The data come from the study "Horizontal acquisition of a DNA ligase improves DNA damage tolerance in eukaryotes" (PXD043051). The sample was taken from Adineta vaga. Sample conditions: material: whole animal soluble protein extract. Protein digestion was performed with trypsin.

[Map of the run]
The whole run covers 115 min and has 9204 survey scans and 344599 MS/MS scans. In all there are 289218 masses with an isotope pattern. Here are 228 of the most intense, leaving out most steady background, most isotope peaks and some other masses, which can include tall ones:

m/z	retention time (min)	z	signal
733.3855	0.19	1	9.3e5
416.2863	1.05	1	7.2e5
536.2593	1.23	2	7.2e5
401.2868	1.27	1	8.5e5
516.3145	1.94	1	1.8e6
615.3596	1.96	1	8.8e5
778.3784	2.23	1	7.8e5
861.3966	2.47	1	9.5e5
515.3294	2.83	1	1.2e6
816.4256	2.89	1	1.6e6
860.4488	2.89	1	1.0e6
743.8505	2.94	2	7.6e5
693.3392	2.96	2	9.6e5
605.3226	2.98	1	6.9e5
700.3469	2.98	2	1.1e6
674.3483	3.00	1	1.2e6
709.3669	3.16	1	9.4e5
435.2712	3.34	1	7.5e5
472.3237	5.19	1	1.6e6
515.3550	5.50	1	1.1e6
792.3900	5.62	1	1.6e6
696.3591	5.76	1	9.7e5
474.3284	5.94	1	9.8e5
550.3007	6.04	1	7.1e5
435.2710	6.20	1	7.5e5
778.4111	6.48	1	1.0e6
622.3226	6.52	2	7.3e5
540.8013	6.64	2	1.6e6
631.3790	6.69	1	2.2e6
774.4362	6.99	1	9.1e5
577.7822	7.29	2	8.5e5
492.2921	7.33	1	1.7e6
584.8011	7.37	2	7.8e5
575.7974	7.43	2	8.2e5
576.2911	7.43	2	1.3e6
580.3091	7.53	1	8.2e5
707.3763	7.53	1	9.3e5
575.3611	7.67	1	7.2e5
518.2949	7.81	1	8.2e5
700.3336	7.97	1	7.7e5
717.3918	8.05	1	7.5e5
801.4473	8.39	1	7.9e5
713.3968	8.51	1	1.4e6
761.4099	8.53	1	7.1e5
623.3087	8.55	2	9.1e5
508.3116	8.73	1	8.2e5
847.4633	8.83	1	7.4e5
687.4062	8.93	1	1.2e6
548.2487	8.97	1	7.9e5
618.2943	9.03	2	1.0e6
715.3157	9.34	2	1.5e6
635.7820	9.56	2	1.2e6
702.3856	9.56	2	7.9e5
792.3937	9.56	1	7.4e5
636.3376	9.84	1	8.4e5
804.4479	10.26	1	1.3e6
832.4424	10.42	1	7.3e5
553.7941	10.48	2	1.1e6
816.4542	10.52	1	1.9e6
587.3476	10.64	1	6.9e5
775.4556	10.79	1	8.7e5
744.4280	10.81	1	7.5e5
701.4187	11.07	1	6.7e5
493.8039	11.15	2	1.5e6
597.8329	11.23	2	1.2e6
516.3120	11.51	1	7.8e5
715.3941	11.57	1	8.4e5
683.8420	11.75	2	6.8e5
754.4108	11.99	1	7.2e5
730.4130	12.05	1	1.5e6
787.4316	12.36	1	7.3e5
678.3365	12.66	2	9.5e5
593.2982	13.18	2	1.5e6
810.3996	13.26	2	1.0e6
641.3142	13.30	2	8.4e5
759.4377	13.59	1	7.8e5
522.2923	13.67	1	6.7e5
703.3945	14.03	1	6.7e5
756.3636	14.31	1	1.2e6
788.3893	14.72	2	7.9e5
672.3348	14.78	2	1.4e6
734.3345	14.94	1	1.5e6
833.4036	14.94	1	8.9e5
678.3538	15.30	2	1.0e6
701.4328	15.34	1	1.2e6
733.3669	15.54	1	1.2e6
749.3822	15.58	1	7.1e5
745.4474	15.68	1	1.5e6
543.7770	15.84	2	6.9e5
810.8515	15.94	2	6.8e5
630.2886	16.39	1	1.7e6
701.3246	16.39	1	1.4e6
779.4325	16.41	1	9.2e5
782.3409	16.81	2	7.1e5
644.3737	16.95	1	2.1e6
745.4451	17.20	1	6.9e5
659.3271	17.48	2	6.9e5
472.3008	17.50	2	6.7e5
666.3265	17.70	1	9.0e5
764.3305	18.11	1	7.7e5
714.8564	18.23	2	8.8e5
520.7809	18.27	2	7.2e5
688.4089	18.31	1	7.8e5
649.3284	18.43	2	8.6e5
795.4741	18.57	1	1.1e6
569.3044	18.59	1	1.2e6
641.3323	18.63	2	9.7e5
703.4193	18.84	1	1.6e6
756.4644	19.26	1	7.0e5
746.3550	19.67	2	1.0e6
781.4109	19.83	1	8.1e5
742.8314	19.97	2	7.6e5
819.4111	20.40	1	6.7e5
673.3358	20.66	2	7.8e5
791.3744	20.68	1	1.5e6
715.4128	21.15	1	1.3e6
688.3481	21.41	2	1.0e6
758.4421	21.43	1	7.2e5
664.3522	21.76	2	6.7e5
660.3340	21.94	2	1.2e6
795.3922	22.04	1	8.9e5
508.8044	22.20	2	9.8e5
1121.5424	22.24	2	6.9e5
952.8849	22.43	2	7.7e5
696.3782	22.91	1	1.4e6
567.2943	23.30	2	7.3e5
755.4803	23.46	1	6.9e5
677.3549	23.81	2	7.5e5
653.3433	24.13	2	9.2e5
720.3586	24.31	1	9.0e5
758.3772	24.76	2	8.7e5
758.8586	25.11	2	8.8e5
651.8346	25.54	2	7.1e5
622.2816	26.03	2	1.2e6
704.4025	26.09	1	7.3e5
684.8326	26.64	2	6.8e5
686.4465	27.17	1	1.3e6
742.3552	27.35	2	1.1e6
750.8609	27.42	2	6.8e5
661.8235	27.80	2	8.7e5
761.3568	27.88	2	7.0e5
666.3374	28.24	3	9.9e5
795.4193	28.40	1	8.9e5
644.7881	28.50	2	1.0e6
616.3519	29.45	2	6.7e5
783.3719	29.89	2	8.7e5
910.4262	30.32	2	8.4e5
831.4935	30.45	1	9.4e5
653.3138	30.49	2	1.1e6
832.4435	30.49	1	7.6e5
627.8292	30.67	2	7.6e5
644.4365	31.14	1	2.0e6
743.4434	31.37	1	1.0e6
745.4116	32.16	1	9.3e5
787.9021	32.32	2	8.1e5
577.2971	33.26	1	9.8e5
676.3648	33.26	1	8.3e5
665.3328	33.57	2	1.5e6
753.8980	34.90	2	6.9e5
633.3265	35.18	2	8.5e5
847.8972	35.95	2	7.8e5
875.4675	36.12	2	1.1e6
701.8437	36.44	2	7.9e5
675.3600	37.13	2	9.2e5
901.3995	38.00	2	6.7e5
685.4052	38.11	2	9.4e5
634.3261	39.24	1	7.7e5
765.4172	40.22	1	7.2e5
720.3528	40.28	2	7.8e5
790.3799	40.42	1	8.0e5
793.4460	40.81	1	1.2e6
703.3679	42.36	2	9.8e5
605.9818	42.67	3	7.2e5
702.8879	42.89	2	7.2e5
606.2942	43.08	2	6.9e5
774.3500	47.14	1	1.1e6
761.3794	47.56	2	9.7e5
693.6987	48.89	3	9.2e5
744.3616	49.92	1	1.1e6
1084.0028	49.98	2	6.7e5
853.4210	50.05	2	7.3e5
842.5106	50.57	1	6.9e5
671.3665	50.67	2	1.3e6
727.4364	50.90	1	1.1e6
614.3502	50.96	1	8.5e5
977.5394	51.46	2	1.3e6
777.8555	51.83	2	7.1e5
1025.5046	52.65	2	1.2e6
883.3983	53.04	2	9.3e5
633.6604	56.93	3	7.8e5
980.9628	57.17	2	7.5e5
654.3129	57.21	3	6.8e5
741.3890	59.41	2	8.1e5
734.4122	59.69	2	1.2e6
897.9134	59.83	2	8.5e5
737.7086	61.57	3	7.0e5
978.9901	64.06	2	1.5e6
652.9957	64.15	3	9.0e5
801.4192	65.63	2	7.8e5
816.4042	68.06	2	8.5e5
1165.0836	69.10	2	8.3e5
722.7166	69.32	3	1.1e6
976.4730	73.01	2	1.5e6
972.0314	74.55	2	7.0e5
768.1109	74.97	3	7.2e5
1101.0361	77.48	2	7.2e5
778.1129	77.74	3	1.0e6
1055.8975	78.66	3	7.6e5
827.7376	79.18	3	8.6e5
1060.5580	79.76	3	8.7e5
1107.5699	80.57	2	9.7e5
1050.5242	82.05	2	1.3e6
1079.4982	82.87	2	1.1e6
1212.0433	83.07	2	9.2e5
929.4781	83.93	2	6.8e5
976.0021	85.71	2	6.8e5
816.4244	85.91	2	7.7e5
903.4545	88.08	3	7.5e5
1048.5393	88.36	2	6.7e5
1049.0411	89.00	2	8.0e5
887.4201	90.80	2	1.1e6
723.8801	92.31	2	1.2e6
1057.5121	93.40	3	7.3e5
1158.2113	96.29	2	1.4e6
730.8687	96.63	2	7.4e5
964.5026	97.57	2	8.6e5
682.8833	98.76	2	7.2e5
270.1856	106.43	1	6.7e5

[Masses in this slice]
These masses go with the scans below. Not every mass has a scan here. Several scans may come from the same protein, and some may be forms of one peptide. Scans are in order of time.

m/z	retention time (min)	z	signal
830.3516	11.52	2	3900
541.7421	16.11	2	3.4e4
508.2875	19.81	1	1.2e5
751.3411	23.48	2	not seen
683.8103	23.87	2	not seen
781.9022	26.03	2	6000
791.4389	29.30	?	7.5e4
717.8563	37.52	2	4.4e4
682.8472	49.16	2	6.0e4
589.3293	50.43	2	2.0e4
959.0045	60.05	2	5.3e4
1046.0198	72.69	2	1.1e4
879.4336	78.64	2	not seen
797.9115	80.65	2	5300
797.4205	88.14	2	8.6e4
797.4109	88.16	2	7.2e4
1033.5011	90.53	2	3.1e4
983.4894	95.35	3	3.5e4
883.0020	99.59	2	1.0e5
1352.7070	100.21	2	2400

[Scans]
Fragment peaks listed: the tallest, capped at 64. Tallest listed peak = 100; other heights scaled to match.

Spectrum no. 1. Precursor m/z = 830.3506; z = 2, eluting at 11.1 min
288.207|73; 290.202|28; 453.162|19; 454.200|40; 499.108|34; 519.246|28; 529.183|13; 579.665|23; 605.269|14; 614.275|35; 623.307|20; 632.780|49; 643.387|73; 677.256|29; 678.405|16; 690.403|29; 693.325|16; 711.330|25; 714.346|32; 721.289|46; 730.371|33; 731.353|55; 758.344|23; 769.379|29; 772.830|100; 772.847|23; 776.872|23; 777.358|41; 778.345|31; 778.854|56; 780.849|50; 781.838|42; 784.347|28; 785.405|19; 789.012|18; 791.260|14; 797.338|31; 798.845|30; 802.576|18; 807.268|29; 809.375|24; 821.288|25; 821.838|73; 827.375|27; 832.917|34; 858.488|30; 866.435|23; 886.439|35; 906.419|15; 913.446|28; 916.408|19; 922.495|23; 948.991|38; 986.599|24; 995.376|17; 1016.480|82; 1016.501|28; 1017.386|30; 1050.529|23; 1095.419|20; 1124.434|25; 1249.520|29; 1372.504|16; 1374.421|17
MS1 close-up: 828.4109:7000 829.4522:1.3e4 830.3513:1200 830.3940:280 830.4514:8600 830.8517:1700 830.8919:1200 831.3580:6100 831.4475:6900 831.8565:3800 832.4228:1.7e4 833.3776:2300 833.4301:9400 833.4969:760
Potential peptides: no reliable match

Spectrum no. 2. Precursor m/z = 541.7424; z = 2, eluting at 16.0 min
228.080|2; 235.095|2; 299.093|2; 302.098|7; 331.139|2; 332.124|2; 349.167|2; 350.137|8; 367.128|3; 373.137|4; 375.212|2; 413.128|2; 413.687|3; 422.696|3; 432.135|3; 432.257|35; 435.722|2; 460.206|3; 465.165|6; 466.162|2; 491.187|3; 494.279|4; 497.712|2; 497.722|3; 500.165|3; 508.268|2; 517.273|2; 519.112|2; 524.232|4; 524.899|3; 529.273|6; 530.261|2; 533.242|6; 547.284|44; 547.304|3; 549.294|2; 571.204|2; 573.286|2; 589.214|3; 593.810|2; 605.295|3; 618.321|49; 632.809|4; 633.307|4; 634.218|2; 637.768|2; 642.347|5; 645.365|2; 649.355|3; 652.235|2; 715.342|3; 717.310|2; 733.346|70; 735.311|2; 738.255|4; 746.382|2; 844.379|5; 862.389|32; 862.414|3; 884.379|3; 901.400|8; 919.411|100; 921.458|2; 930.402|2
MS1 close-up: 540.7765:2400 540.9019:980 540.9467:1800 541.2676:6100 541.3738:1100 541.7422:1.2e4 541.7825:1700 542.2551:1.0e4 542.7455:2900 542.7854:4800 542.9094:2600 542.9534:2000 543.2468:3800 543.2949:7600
Potential peptides:
1. YGEDADSAVR [very high]
Interpreted peaks: 302.098 -> internal GED | 332.124 -> b3-H2O | 350.137 -> b3 | 373.137 -> internal GEDA | 422.696 -> y8-H2O 2+ | 432.257 -> y4 | 460.206 -> y9 2+ | 465.165 -> b4 | 529.273 -> y5-H2O | 530.261 -> y5-NH3 | 547.284 -> y5 | 618.321 -> y6 | 715.342 -> y7-H2O | 733.346 -> y7 | 738.255 -> b7 | 844.379 -> y8-H2O | 862.389 -> y8 | 901.400 -> y9-H2O | 919.411 -> y9

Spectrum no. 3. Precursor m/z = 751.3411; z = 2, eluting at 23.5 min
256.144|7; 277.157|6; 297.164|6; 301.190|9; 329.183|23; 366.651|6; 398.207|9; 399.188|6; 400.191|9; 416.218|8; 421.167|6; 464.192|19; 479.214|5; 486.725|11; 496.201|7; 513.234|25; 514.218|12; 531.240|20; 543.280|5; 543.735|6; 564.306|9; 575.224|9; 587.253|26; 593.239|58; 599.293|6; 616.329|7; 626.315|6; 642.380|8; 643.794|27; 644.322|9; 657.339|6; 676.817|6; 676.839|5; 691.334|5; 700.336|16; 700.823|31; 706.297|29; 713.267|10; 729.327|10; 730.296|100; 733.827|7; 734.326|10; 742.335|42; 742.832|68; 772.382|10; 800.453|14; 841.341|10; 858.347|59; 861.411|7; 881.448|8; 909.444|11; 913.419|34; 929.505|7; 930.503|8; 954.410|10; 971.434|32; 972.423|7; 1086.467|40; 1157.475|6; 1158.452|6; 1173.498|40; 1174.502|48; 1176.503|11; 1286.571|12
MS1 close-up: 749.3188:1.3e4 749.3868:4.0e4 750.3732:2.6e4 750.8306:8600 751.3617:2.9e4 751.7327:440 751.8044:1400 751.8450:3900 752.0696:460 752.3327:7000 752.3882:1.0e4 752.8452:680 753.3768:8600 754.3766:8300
Potential peptides:
1. TNISDLQHEC[Carbamidomethyl]ER [very high]
Interpreted peaks: 301.190 -> a3 | 329.183 -> b3 | 398.207 -> b4-H2O | 399.188 -> b4-NH3 | 416.218 -> b4 | 421.167 -> y6-NH3 2+ | 464.192 -> y3 | 513.234 -> b5-H2O | 514.218 -> b5-NH3 | 531.240 -> b5 | 543.735 -> y8 2+ | 575.224 -> y4-H2O | 587.253 -> y9 2+ | 593.239 -> y4 | 616.329 -> a6 | 626.315 -> b6-H2O | 643.794 -> y10 2+ | 644.322 -> b6 | 700.823 -> y11 2+ | 713.267 -> y5-NH3 | 730.296 -> y5 | 742.335 -> precursor-H2O 2+ | 742.832 -> precursor-NH3 2+ | 772.382 -> b7 | 841.341 -> y6-NH3 | 858.347 -> y6 | 881.448 -> a8 | 909.444 -> b8 | 954.410 -> y7-NH3 | 971.434 -> y7 | 1086.467 -> y8 | 1173.498 -> y9 | 1174.502 -> y9 isotope | 1286.571 -> y10

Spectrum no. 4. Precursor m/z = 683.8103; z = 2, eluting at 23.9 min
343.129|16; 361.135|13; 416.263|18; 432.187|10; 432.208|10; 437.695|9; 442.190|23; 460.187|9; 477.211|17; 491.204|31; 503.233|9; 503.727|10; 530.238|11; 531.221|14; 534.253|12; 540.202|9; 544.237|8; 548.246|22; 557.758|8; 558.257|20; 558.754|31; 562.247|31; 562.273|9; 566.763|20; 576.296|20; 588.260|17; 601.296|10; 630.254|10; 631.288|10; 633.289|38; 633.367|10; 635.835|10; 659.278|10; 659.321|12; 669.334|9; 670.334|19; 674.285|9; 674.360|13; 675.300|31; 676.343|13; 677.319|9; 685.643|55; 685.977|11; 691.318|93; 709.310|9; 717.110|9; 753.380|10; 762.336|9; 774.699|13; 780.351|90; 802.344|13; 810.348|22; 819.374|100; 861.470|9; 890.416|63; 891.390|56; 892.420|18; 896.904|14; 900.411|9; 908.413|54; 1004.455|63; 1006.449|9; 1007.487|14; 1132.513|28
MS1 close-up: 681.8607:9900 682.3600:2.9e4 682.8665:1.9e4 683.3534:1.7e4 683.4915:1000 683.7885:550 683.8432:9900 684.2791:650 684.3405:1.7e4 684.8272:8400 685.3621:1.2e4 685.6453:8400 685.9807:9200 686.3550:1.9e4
Potential peptides:
1. SFQNAQDC[Carbamidomethyl]GALR [very high]
Interpreted peaks: 416.263 -> y4 | 460.187 -> b4-NH3 | 477.211 -> b4 | 530.238 -> b5-H2O | 531.221 -> b5-NH3 | 548.246 -> b5 | 557.758 -> y10-H2O 2+ | 558.257 -> y10-NH3 2+ | 566.763 -> y10 2+ | 576.296 -> y5 | 631.288 -> y11-H2O 2+ | 659.278 -> b6-NH3 | 674.285 -> y6-NH3 | 675.300 -> precursor-NH3 2+ | 691.318 -> y6 | 802.344 -> y7-NH3 | 819.374 -> y7 | 890.416 -> y8 | 1004.455 -> y9 | 1132.513 -> y10

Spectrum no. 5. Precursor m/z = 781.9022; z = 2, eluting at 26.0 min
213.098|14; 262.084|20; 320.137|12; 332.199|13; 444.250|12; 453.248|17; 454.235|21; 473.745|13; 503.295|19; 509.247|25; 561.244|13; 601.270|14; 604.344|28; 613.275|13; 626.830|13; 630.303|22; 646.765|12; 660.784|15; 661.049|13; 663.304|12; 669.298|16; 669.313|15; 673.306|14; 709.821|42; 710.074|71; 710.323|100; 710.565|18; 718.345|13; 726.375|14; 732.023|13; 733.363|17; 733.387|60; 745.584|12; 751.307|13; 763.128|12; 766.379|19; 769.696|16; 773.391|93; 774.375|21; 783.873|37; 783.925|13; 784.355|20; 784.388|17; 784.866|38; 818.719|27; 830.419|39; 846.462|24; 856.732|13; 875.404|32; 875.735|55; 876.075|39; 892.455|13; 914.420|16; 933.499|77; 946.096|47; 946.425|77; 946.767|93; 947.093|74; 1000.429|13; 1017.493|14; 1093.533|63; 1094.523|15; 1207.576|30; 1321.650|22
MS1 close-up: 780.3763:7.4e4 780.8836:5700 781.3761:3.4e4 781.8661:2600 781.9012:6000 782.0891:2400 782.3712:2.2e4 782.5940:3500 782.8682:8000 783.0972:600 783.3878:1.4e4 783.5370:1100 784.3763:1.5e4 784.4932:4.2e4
Potential peptides:
1. KNINC[Carbamidomethyl]SIETSLQR [moderate]
2. KNINC[Carbamidomethyl]SIETSIQR [very low]
Interpreted peaks (top candidate): 453.248 -> b4-NH3 | 503.295 -> y4 | 604.344 -> y5 | 613.275 -> b5-NH3 | 630.303 -> b5 | 733.387 -> y6 | 773.391 -> precursor-NH3 2+ | 830.419 -> b7 | 846.462 -> y7 | 933.499 -> y8 | 1093.533 -> y9 | 1207.576 -> y10

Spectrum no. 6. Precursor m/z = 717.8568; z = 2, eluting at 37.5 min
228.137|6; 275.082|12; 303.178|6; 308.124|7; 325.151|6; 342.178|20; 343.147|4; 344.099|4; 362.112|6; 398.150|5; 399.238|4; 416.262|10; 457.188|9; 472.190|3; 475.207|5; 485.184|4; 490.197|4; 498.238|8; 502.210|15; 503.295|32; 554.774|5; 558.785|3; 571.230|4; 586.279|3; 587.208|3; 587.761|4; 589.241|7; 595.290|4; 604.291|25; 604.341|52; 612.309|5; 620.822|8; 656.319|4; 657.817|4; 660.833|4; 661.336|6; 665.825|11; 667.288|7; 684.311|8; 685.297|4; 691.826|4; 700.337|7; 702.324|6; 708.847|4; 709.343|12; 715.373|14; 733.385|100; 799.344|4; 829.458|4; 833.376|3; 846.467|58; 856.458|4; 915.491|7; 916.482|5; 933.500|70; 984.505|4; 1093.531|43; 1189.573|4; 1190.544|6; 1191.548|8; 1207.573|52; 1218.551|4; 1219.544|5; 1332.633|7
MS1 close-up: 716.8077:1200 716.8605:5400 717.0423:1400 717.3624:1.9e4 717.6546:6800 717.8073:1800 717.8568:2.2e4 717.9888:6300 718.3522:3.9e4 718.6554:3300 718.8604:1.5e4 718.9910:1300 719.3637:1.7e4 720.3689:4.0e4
Potential peptides:
1. NINC[Carbamidomethyl]SIETSLQR [moderate]
2. NINC[Carbamidomethyl]SIETSIQR [very low]
Interpreted peaks (top candidate): 228.137 -> b2 | 275.082 -> internal NC[Carbamidomethyl] | 303.178 -> y2 | 325.151 -> b3-NH3 | 342.178 -> b3 | 362.112 -> internal NC[Carbamidomethyl]S | 399.238 -> y3-NH3 | 416.262 -> y3 | 485.184 -> b4-NH3 | 490.197 -> internal C[Carbamidomethyl]SIE | 502.210 -> b4 | 503.295 -> y4 | 571.230 -> b5-H2O | 589.241 -> b5 | 595.290 -> y10-H2O 2+ | 604.291 -> y10 2+ | 604.341 -> y5 | 660.833 -> y11 2+ | 661.336 -> y11 2+ isotope | 684.311 -> b6-H2O | 685.297 -> b6-NH3 | 702.324 -> b6 | 708.847 -> precursor-H2O 2+ | 709.343 -> precursor-NH3 2+ | 715.373 -> y6-H2O | 733.385 -> y6 | 846.467 -> y7 | 915.491 -> y8-H2O | 916.482 -> y8-NH3 | 933.500 -> y8 | 1093.531 -> y9 | 1189.573 -> y10-H2O | 1190.544 -> y10-NH3 | 1207.573 -> y10

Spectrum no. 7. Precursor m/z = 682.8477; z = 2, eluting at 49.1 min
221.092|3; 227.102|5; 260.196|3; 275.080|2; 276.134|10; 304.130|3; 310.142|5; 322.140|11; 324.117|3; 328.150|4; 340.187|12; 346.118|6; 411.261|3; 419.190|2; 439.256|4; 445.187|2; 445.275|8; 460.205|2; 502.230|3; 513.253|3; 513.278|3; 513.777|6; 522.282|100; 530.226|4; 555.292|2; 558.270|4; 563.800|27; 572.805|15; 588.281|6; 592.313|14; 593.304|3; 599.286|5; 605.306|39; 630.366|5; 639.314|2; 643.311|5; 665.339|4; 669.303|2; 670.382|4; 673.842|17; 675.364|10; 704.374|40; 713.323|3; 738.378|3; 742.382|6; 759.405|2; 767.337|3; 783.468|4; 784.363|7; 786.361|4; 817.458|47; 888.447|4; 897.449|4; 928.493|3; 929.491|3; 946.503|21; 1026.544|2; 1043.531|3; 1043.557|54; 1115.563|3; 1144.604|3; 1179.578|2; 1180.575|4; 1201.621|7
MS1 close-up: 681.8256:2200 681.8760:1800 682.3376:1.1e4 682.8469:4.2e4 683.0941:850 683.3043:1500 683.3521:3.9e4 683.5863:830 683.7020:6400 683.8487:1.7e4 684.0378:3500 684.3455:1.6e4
Potential peptides:
1. YGTPELVC[Carbamidomethyl]NALK [very high]
Interpreted peaks: 221.092 -> b2 | 227.102 -> internal PE | 260.196 -> y2 | 275.080 -> internal C[Carbamidomethyl]N | 304.130 -> b3-H2O | 310.142 -> internal TPE-H2O | 322.140 -> b3 | 328.150 -> internal TPE | 340.187 -> internal PEL | 346.118 -> internal C[Carbamidomethyl]NA | 419.190 -> b4 | 439.256 -> internal PELV | 445.187 -> internal VC[Carbamidomethyl]NA | 445.275 -> y4 | 502.230 -> internal ELVC[Carbamidomethyl] | 513.278 -> y9-H2O 2+ | 522.282 -> y9 2+ | 530.226 -> b5-H2O | 563.800 -> y10-H2O 2+ | 572.805 -> y10 2+ | 588.281 -> y5-NH3 | 592.313 -> y11-H2O 2+ | 599.286 -> internal PELVC[Carbamidomethyl] | 605.306 -> y5 | 643.311 -> b6-H2O | 673.842 -> precursor-H2O 2+ | 704.374 -> y6 | 713.323 -> internal PELVC[Carbamidomethyl]N | 742.382 -> b7-H2O | 817.458 -> y7 | 928.493 -> y8-H2O | 929.491 -> y8-H2O isotope | 946.503 -> y8 | 1043.557 -> y9 | 1144.604 -> y10 | 1201.621 -> y11

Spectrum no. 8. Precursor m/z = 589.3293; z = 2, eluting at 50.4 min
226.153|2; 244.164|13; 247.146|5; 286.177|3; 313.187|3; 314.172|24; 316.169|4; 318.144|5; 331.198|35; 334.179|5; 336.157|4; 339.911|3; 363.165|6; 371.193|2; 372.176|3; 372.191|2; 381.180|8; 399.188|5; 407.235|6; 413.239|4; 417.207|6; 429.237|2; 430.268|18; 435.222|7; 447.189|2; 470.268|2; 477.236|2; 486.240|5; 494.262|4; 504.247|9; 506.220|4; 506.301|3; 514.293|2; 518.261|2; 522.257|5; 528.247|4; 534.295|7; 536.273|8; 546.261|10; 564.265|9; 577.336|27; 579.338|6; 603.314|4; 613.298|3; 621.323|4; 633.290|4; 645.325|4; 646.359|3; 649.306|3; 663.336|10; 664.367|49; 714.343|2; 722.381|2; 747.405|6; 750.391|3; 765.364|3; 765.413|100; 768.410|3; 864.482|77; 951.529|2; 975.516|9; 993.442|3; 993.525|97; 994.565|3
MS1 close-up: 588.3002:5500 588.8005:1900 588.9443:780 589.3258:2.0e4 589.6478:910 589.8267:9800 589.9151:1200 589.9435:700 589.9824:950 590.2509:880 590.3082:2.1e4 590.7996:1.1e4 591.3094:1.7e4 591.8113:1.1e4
Potential peptides:
1. AIEVTSFVSPK [very high]
Interpreted peaks: 226.153 -> y2-H2O | 244.164 -> y2 | 247.146 -> internal FV | 286.177 -> a3 | 313.187 -> y3-H2O | 314.172 -> b3 | 318.144 -> internal TSF-H2O | 331.198 -> y3 | 334.179 -> internal SFV | 336.157 -> internal TSF | 413.239 -> b4 | 430.268 -> y4 | 435.222 -> internal VTSF | 514.293 -> b5 | 577.336 -> y5 | 646.359 -> y6-H2O | 664.367 -> y6 | 747.405 -> y7-H2O | 765.413 -> y7 | 864.482 -> y8 | 975.516 -> y9-H2O | 993.525 -> y9

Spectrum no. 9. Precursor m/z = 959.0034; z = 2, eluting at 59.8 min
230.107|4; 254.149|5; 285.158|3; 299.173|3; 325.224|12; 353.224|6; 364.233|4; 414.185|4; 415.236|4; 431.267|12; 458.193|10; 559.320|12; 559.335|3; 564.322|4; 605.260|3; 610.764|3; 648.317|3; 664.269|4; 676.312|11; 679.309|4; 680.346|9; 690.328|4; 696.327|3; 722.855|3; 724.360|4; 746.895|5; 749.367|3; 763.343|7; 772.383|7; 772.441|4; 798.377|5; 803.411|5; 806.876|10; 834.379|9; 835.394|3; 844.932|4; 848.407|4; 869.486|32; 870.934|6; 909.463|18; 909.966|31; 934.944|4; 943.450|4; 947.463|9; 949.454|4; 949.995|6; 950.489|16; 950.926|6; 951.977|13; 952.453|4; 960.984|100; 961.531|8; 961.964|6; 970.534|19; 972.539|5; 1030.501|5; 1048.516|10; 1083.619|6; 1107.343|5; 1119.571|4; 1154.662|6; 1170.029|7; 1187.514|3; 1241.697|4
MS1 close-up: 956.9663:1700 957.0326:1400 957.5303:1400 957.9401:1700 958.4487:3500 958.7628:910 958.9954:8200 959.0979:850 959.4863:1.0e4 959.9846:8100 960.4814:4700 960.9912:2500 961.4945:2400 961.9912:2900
Potential peptides:
1. VPGVC[Carbamidomethyl]YSALTPNVQGINK [very high]
Interpreted peaks: 254.149 -> b3 | 285.158 -> internal VQG | 299.173 -> internal QGI | 325.224 -> a4 | 353.224 -> b4 | 414.185 -> internal PGVC[Carbamidomethyl] | 431.267 -> y4 | 559.320 -> y5 | 648.317 -> a6 | 676.312 -> b6 | 763.343 -> b7 | 772.441 -> y7 | 834.379 -> b8 | 869.486 -> y8 | 909.463 -> y17 2+ | 909.966 -> y17 2+ isotope | 947.463 -> b9 | 949.995 -> precursor-H2O 2+ | 950.489 -> precursor-NH3 2+ | 970.534 -> y9 | 1030.501 -> b10-H2O | 1048.516 -> b10 | 1083.619 -> y10 | 1154.662 -> y11 | 1241.697 -> y12

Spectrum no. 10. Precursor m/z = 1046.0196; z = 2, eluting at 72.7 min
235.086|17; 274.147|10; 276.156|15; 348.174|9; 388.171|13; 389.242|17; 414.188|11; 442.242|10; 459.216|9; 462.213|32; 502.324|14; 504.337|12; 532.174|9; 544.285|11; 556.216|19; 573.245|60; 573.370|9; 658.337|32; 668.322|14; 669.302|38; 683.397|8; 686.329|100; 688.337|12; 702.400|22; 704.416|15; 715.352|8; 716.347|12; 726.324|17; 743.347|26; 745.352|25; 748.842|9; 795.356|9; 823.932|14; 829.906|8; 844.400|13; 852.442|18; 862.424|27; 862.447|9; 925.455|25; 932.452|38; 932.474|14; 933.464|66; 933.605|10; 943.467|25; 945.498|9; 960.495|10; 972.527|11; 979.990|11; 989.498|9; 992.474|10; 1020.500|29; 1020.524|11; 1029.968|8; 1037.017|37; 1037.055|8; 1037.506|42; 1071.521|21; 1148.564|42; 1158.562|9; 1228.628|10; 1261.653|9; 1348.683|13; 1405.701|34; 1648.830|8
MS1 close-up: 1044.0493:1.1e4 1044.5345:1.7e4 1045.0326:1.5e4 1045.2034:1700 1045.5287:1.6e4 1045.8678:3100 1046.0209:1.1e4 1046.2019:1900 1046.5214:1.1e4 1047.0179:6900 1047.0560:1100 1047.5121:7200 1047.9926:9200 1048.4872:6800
Potential peptides:
1. NLC[Carbamidomethyl]GQLGSLQSAC[Carbamidomethyl]EALIEK [very high]
Interpreted peaks: 276.156 -> y2 | 388.171 -> b3 | 389.242 -> y3 | 502.324 -> y4 | 556.216 -> b5-NH3 | 573.245 -> b5 | 573.370 -> y5 | 658.337 -> a6 | 668.322 -> b6-H2O | 669.302 -> b6-NH3 | 686.329 -> b6 | 702.400 -> y6 | 715.352 -> a7 | 726.324 -> b7-NH3 | 743.347 -> b7 | 823.932 -> y15 2+ | 852.442 -> y16 2+ | 862.424 -> y7 | 925.455 -> b9-H2O | 932.452 -> y17 2+ | 933.464 -> y8 | 943.467 -> b9 | 979.990 -> y18-H2O 2+ | 1020.500 -> y9 | 1037.017 -> precursor-H2O 2+ | 1037.506 -> precursor-NH3 2+ | 1071.521 -> b10 | 1148.564 -> y10 | 1158.562 -> b11 | 1261.653 -> y11 | 1348.683 -> y12 | 1405.701 -> y13

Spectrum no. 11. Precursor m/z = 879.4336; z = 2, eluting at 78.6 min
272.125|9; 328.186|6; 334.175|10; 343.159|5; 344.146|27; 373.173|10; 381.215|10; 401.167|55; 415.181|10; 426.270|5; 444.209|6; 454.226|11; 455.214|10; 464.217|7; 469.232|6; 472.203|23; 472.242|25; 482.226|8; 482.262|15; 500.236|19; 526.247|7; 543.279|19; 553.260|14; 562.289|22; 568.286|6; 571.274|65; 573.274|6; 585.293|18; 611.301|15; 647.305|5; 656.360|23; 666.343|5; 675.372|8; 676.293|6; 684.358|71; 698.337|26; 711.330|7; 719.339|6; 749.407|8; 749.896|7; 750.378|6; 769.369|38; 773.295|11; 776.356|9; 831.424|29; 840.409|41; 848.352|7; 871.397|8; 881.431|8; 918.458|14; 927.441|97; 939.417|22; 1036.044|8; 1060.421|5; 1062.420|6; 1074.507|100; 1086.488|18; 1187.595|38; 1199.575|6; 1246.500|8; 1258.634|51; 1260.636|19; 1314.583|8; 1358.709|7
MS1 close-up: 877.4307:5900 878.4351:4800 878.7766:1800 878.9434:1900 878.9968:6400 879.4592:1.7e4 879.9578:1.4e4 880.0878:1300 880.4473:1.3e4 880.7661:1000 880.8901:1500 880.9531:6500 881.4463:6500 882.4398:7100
Potential peptides:
1. GVDEVAIFSAASETFSK [very high]
Interpreted peaks: 272.125 -> b3 | 344.146 -> internal VDE | 373.173 -> a4 | 381.215 -> y3 | 401.167 -> b4 | 415.181 -> internal DEVA | 455.214 -> y9-H2O 2+ | 472.242 -> a5 | 482.226 -> b5-H2O | 482.262 -> y4 | 500.236 -> b5 | 543.279 -> a6 | 553.260 -> b6-H2O | 571.274 -> b6 | 585.293 -> y11-H2O 2+ | 611.301 -> y5 | 656.360 -> a7 | 666.343 -> b7-H2O | 684.358 -> b7 | 698.337 -> y6 | 769.369 -> y7 | 831.424 -> b8 | 840.409 -> y8 | 918.458 -> b9 | 927.441 -> y9 | 1074.507 -> y10 | 1187.595 -> y11 | 1258.634 -> y12

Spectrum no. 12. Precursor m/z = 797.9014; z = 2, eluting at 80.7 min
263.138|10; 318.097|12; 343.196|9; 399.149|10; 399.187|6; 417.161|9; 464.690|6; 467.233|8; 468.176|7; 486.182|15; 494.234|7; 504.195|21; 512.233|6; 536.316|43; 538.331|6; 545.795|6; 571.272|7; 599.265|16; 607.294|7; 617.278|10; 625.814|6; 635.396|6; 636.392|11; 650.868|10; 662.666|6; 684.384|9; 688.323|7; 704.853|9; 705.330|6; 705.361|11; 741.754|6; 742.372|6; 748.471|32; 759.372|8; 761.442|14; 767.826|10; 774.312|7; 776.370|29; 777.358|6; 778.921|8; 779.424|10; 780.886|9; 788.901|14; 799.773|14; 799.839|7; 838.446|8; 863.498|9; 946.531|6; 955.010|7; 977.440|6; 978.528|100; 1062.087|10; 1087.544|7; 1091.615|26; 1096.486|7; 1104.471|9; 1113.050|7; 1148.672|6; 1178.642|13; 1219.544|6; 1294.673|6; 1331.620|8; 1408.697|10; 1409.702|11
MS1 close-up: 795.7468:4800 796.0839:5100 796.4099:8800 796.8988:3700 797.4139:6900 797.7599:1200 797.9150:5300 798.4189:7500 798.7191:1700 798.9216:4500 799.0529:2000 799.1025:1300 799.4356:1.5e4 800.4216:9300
Potential peptides:
1. SVDDSLN[Deamidated]DLVTFIR [very high]
Interpreted peaks: 399.149 -> b4-H2O | 417.161 -> b4 | 486.182 -> b5-H2O | 504.195 -> b5 | 536.316 -> y4 | 599.265 -> b6-H2O | 617.278 -> b6 | 704.853 -> y12 2+ | 705.361 -> y12 2+ isotope | 748.471 -> y6 | 788.901 -> precursor-H2O 2+ | 863.498 -> y7 | 978.528 -> y8 | 1091.615 -> y9 | 1178.642 -> y10 | 1408.697 -> y12 | 1409.702 -> y12 isotope

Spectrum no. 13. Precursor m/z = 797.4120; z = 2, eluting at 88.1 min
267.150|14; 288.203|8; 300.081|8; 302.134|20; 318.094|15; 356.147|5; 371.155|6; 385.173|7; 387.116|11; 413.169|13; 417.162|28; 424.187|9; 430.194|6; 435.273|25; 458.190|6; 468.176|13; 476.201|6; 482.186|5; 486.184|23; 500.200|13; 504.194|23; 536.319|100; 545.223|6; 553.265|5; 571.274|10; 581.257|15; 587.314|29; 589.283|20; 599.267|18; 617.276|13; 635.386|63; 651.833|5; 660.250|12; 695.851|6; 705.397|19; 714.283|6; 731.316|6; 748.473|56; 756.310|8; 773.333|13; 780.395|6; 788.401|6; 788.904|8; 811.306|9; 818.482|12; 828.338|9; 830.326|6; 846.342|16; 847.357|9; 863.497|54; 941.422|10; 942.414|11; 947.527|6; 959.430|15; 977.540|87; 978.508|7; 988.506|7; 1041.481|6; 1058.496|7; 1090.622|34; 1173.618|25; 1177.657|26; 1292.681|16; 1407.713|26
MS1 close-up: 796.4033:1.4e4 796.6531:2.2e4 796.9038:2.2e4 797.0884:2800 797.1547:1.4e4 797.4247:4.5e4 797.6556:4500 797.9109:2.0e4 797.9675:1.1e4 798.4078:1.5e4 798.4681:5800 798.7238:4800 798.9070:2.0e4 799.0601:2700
Relative to scan 12, the neutral mass is about 0.98 Da lighter. The peaks in common include that scan's b4, b5, b6, y4, y6 and y7. Moved by the same mass: that scan's y8 to 977.540, y9 to 1090.622, y10 to 1177.657, y12 to 1407.713.
Potential peptides:
1. SVDDSLNDLVTFIR [very high]
Interpreted peaks: 288.203 -> y2 | 300.081 -> internal DDS-H2O | 302.134 -> b3 | 318.094 -> internal DDS | 417.162 -> b4 | 430.194 -> internal DSLN | 435.273 -> y3 | 476.201 -> a5 | 486.184 -> b5-H2O | 504.194 -> b5 | 536.319 -> y4 | 589.283 -> a6 | 599.267 -> b6-H2O | 617.276 -> b6 | 635.386 -> y5 | 695.851 -> y12-NH3 2+ | 731.316 -> b7 | 748.473 -> y6 | 788.401 -> precursor-H2O 2+ | 788.904 -> precursor-NH3 2+ | 828.338 -> b8-H2O | 846.342 -> b8 | 863.497 -> y7 | 941.422 -> b9-H2O | 942.414 -> b9-NH3 | 959.430 -> b9 | 977.540 -> y8 | 1041.481 -> b10-NH3 | 1058.496 -> b10 | 1090.622 -> y9 | 1177.657 -> y10 | 1292.681 -> y11 | 1407.713 -> y12

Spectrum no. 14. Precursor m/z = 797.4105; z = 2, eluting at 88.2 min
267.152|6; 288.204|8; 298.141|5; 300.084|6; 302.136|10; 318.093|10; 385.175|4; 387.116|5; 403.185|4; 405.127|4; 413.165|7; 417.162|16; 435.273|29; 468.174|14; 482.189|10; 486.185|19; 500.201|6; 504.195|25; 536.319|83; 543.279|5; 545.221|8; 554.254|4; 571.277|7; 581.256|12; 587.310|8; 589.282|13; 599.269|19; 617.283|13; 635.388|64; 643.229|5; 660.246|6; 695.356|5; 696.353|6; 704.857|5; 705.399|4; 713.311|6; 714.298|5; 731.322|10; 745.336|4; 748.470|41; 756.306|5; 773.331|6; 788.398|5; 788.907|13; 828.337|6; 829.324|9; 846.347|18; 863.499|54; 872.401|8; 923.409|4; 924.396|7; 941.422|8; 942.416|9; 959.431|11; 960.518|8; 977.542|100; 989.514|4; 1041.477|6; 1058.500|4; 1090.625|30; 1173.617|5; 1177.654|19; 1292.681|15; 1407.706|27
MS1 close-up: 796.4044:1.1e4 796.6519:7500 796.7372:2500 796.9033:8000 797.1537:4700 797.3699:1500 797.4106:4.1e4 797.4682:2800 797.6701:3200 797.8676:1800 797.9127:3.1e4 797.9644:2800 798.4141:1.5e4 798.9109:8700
The same precursor as scan 13 and at about the same time. Recurring here: that scan's y5, y6, y7, y8, y9, y10, y11 and y12.
Potential peptides:
1. SVDDSLNDLVTFIR [very high]
Interpreted peaks: 288.204 -> y2 | 300.084 -> internal DDS-H2O | 302.136 -> b3 | 318.093 -> internal DDS | 417.162 -> b4 | 435.273 -> y3 | 486.185 -> b5-H2O | 504.195 -> b5 | 536.319 -> y4 | 589.282 -> a6 | 599.269 -> b6-H2O | 617.283 -> b6 | 635.388 -> y5 | 695.356 -> y12-H2O 2+ | 713.311 -> b7-H2O | 714.298 -> b7-NH3 | 731.322 -> b7 | 748.470 -> y6 | 788.398 -> precursor-H2O 2+ | 828.337 -> b8-H2O | 829.324 -> b8-NH3 | 846.347 -> b8 | 863.499 -> y7 | 941.422 -> b9-H2O | 942.416 -> b9-NH3 | 959.431 -> b9 | 960.518 -> y8-NH3 | 977.542 -> y8 | 1041.477 -> b10-NH3 | 1058.500 -> b10 | 1090.625 -> y9 | 1177.654 -> y10 | 1292.681 -> y11 | 1407.706 -> y12

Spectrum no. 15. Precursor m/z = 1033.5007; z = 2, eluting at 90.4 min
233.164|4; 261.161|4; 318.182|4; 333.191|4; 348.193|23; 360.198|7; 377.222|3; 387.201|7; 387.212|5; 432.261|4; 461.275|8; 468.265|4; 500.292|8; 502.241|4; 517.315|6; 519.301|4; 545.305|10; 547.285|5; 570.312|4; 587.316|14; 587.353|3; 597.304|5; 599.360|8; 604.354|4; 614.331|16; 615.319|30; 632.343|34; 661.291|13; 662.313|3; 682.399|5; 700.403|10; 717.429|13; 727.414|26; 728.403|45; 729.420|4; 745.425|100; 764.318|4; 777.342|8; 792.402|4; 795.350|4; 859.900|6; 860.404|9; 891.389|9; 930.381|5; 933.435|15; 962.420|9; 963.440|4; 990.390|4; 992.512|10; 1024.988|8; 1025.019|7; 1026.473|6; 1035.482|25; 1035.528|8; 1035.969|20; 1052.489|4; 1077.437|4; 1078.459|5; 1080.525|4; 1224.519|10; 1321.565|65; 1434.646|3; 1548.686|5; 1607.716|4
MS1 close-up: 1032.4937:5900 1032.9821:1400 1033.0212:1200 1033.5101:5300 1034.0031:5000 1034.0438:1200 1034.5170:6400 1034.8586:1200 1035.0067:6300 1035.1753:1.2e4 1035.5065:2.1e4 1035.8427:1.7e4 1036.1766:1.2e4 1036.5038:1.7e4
Potential peptides:
1. SIFIGNLPFDANDDDVWK [very high]
Interpreted peaks: 233.164 -> internal IF-CO | 261.161 -> internal IF | 318.182 -> internal FIG | 333.191 -> y2 | 348.193 -> b3 | 432.261 -> y3 | 461.275 -> b4 | 500.292 -> b5-H2O | 547.285 -> y4 | 614.331 -> b6-H2O | 615.319 -> b6-NH3 | 632.343 -> b6 | 661.291 -> y11 2+ | 662.313 -> y5 | 717.429 -> a7 | 727.414 -> b7-H2O | 728.403 -> b7-NH3 | 745.425 -> b7 | 777.342 -> y6 | 859.900 -> y15 2+ | 860.404 -> y15 2+ isotope | 891.389 -> y7 | 933.435 -> y16 2+ | 962.420 -> y8 | 1024.988 -> precursor-NH3 2+ | 1077.437 -> y9 | 1224.519 -> y10 | 1321.565 -> y11 | 1434.646 -> y12 | 1548.686 -> y13

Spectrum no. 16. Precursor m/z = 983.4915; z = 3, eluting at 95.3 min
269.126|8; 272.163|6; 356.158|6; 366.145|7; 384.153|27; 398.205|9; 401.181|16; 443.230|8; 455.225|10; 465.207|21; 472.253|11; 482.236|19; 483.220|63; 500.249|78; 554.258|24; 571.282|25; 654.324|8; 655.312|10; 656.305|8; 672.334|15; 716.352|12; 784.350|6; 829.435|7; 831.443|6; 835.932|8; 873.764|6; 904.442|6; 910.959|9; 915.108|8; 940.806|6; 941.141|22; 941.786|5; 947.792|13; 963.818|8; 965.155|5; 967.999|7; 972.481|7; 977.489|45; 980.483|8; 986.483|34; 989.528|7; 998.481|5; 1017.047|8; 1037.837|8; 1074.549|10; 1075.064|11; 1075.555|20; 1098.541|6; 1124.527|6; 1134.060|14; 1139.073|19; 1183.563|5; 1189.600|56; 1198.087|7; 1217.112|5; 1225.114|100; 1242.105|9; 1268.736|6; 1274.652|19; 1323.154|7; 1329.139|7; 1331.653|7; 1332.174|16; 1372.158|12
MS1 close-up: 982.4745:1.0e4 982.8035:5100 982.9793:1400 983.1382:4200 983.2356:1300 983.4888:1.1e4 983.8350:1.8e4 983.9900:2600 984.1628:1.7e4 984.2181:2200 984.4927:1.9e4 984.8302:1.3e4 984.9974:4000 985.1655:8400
Potential peptides:
1. GATGNVATEDVIYLLHGLGYETGVDLDR [high]
Interpreted peaks: 269.126 -> b4-H2O | 272.163 -> internal VAT | 384.153 -> b5-NH3 | 401.181 -> b5 | 472.253 -> a6 | 482.236 -> b6-H2O | 483.220 -> b6-NH3 | 500.249 -> b6 | 554.258 -> b7-NH3 | 571.282 -> b7 | 654.324 -> b8-H2O | 655.312 -> b8-NH3 | 672.334 -> b8 | 716.352 -> y13 2+ | 784.350 -> b9-NH3 | 829.435 -> y15 2+ | 904.442 -> y8 | 910.959 -> y16 2+ | 940.806 -> y26 3+ | 977.489 -> precursor-H2O 3+ | 1017.047 -> y18 2+ | 1074.549 -> y19 2+ | 1124.527 -> y10 | 1139.073 -> y20 2+ | 1189.600 -> y21 2+ | 1225.114 -> y22 2+ | 1274.652 -> y23 2+ | 1323.154 -> y24-NH3 2+ | 1331.653 -> y24 2+

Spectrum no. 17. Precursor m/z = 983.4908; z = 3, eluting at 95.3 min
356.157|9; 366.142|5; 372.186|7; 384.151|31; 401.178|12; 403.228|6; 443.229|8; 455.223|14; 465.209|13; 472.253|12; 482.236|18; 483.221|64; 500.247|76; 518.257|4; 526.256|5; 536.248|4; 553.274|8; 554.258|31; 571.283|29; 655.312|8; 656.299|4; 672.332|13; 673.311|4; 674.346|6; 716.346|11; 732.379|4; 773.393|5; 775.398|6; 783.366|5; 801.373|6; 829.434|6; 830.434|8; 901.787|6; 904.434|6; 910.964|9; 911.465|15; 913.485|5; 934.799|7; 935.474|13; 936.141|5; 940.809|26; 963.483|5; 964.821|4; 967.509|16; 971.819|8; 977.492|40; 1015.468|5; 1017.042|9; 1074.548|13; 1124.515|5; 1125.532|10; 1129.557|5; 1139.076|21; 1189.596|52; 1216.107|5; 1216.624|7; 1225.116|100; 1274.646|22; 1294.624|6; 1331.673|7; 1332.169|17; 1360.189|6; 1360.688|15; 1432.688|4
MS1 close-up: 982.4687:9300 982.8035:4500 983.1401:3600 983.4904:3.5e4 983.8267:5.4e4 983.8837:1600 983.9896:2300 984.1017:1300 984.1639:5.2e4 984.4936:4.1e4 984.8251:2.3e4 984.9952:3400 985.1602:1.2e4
Same precursor as scan 16 and at about the same time. Recurring here: scan 16's y18 2+, y19 2+, y20 2+, y21 2+, y22 2+, y23 2+, y24 2+ and y26 3+.
Potential peptides:
1. GATGNVATEDVIYLLHGLGYETGVDLDR [very high]
Interpreted peaks: 372.186 -> internal TGNV | 384.151 -> b5-NH3 | 401.178 -> b5 | 403.228 -> y3 | 472.253 -> a6 | 482.236 -> b6-H2O | 483.221 -> b6-NH3 | 500.247 -> b6 | 518.257 -> y4 | 553.274 -> b7-H2O | 554.258 -> b7-NH3 | 571.283 -> b7 | 655.312 -> b8-NH3 | 672.332 -> b8 | 674.346 -> y6 | 716.346 -> y13 2+ | 775.398 -> y7 | 783.366 -> b9-H2O | 801.373 -> b9 | 829.434 -> y15 2+ | 904.434 -> y8 | 910.964 -> y16 2+ | 911.465 -> y16 2+ isotope | 940.809 -> y26 3+ | 967.509 -> y17 2+ | 977.492 -> precursor-H2O 3+ | 1015.468 -> b11 | 1017.042 -> y18 2+ | 1074.548 -> y19 2+ | 1124.515 -> y10 | 1129.557 -> b22-NH3 2+ | 1139.076 -> y20 2+ | 1189.596 -> y21 2+ | 1216.107 -> b24 2+ | 1225.116 -> y22 2+ | 1274.646 -> y23 2+ | 1294.624 -> y12 | 1331.673 -> y24 2+ | 1332.169 -> y24 2+ isotope | 1360.189 -> y25 2+ | 1360.688 -> y25 2+ isotope

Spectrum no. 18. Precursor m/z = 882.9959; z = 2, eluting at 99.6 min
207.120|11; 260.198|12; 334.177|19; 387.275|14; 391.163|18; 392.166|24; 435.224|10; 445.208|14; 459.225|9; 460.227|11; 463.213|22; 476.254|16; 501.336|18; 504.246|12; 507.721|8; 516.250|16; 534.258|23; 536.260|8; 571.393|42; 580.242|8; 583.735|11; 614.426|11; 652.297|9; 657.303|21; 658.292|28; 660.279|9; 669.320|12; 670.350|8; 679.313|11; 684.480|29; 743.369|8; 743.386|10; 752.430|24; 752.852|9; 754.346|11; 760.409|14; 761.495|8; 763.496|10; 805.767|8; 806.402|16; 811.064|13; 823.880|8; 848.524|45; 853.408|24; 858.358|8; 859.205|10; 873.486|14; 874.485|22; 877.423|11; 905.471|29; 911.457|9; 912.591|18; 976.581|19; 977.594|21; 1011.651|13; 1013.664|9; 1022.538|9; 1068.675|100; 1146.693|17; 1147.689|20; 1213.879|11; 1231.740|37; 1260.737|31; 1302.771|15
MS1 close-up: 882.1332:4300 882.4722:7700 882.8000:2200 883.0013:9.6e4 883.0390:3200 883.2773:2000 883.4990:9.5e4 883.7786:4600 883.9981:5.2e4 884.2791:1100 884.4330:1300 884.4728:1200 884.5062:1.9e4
Potential peptides:
1. SFVDSYGPDLIALLVR [low]
Interpreted peaks: 334.177 -> b3 | 387.275 -> y3 | 571.393 -> y5 | 684.480 -> y6 | 912.591 -> y8

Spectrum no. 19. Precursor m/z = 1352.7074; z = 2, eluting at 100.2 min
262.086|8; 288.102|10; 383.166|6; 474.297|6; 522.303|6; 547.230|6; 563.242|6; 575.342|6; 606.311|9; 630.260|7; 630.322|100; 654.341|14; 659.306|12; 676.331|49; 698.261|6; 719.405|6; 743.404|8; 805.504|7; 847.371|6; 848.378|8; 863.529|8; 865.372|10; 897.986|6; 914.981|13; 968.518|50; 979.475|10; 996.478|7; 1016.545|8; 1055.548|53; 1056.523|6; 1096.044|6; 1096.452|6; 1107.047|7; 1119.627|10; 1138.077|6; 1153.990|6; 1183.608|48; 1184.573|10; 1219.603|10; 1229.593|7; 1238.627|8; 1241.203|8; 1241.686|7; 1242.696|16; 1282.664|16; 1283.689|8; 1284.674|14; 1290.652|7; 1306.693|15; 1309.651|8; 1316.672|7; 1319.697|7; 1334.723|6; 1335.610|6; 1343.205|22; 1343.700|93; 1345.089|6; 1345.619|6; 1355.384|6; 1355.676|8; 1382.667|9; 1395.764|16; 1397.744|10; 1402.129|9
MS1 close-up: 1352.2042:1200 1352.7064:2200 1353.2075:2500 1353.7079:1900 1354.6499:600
Potential peptides: unassigned

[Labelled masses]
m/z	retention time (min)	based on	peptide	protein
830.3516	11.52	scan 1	unassigned	-
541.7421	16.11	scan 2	YGEDADSAVR	RRM domain-containing protein (A0A816EI75)
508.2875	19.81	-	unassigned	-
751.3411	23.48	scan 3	TNISDLQHEC[Carbamidomethyl]ER	RRM domain-containing protein (A0A816EI75)
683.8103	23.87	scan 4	SFQNAQDC[Carbamidomethyl]GALR	Pulmonary surfactant-associated protein B (A0A814IB43)
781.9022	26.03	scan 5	KNINC[Carbamidomethyl]SIETSLQR (I or L uncertain)	hydroxymethylglutaryl-CoA lyase (A0A814S988)
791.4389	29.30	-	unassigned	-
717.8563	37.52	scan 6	NINC[Carbamidomethyl]SIETSLQR (I or L uncertain)	hydroxymethylglutaryl-CoA lyase (A0A814S988)
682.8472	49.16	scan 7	YGTPELVC[Carbamidomethyl]NALK	Pulmonary surfactant-associated protein B (A0A814IB43)
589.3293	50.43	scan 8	AIEVTSFVSPK	hydroxymethylglutaryl-CoA lyase (A0A814S988)
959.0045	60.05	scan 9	VPGVC[Carbamidomethyl]YSALTPNVQGINK	hydroxymethylglutaryl-CoA lyase (A0A814S988)
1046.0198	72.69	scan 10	NLC[Carbamidomethyl]GQLGSLQSAC[Carbamidomethyl]EALIEK	Pulmonary surfactant-associated protein B (A0A814IB43)
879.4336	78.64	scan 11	GVDEVAIFSAASETFSK	hydroxymethylglutaryl-CoA lyase (A0A814S988)
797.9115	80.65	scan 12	SVDDSLN[Deamidated]DLVTFIR	Pulmonary surfactant-associated protein B (A0A814IB43)
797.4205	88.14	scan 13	SVDDSLNDLVTFIR	Pulmonary surfactant-associated protein B (A0A814IB43)
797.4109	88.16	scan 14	SVDDSLNDLVTFIR	Pulmonary surfactant-associated protein B (A0A814IB43)
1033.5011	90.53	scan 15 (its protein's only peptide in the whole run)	SIFIGNLPFDANDDDVWK	RRM domain-containing protein (A0A819P6P3) (rests on one peptide)
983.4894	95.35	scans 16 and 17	GATGNVATEDVIYLLHGLGYETGVDLDR	a variant or close relative of hydroxymethylglutaryl-CoA lyase (A0A814S988)
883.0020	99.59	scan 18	SFVDSYGPDLIALLVR (only a guess)	Pulmonary surfactant-associated protein B (A0A814IB43), if the peptide is right
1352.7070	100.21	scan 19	unassigned	-

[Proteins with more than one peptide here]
- Scans 2 and 3: 2 peptides of RRM domain-containing protein (BJG266_LOCUS44233, A0A816EI75, Adineta steineri). These scans cover residues 24-35 and 58-67 of its 303 residues.
- Scans 4, 7, 10, 12, 13 and 14: 4 peptides of Pulmonary surfactant-associated protein B (XAT740_LOCUS14227, A0A814IB43, Adineta ricciae). These scans cover residues 1042-1053, 1374-1385, 1684-1702 and 1787-1800 of its 2523 residues. Scan 18 may belong here too.
- Scans 5, 6, 8, 9, 11, 16 and 17: 6 peptides of hydroxymethylglutaryl-CoA lyase (EDS130_LOCUS22294, A0A814S988, Adineta ricciae) or of its close relatives.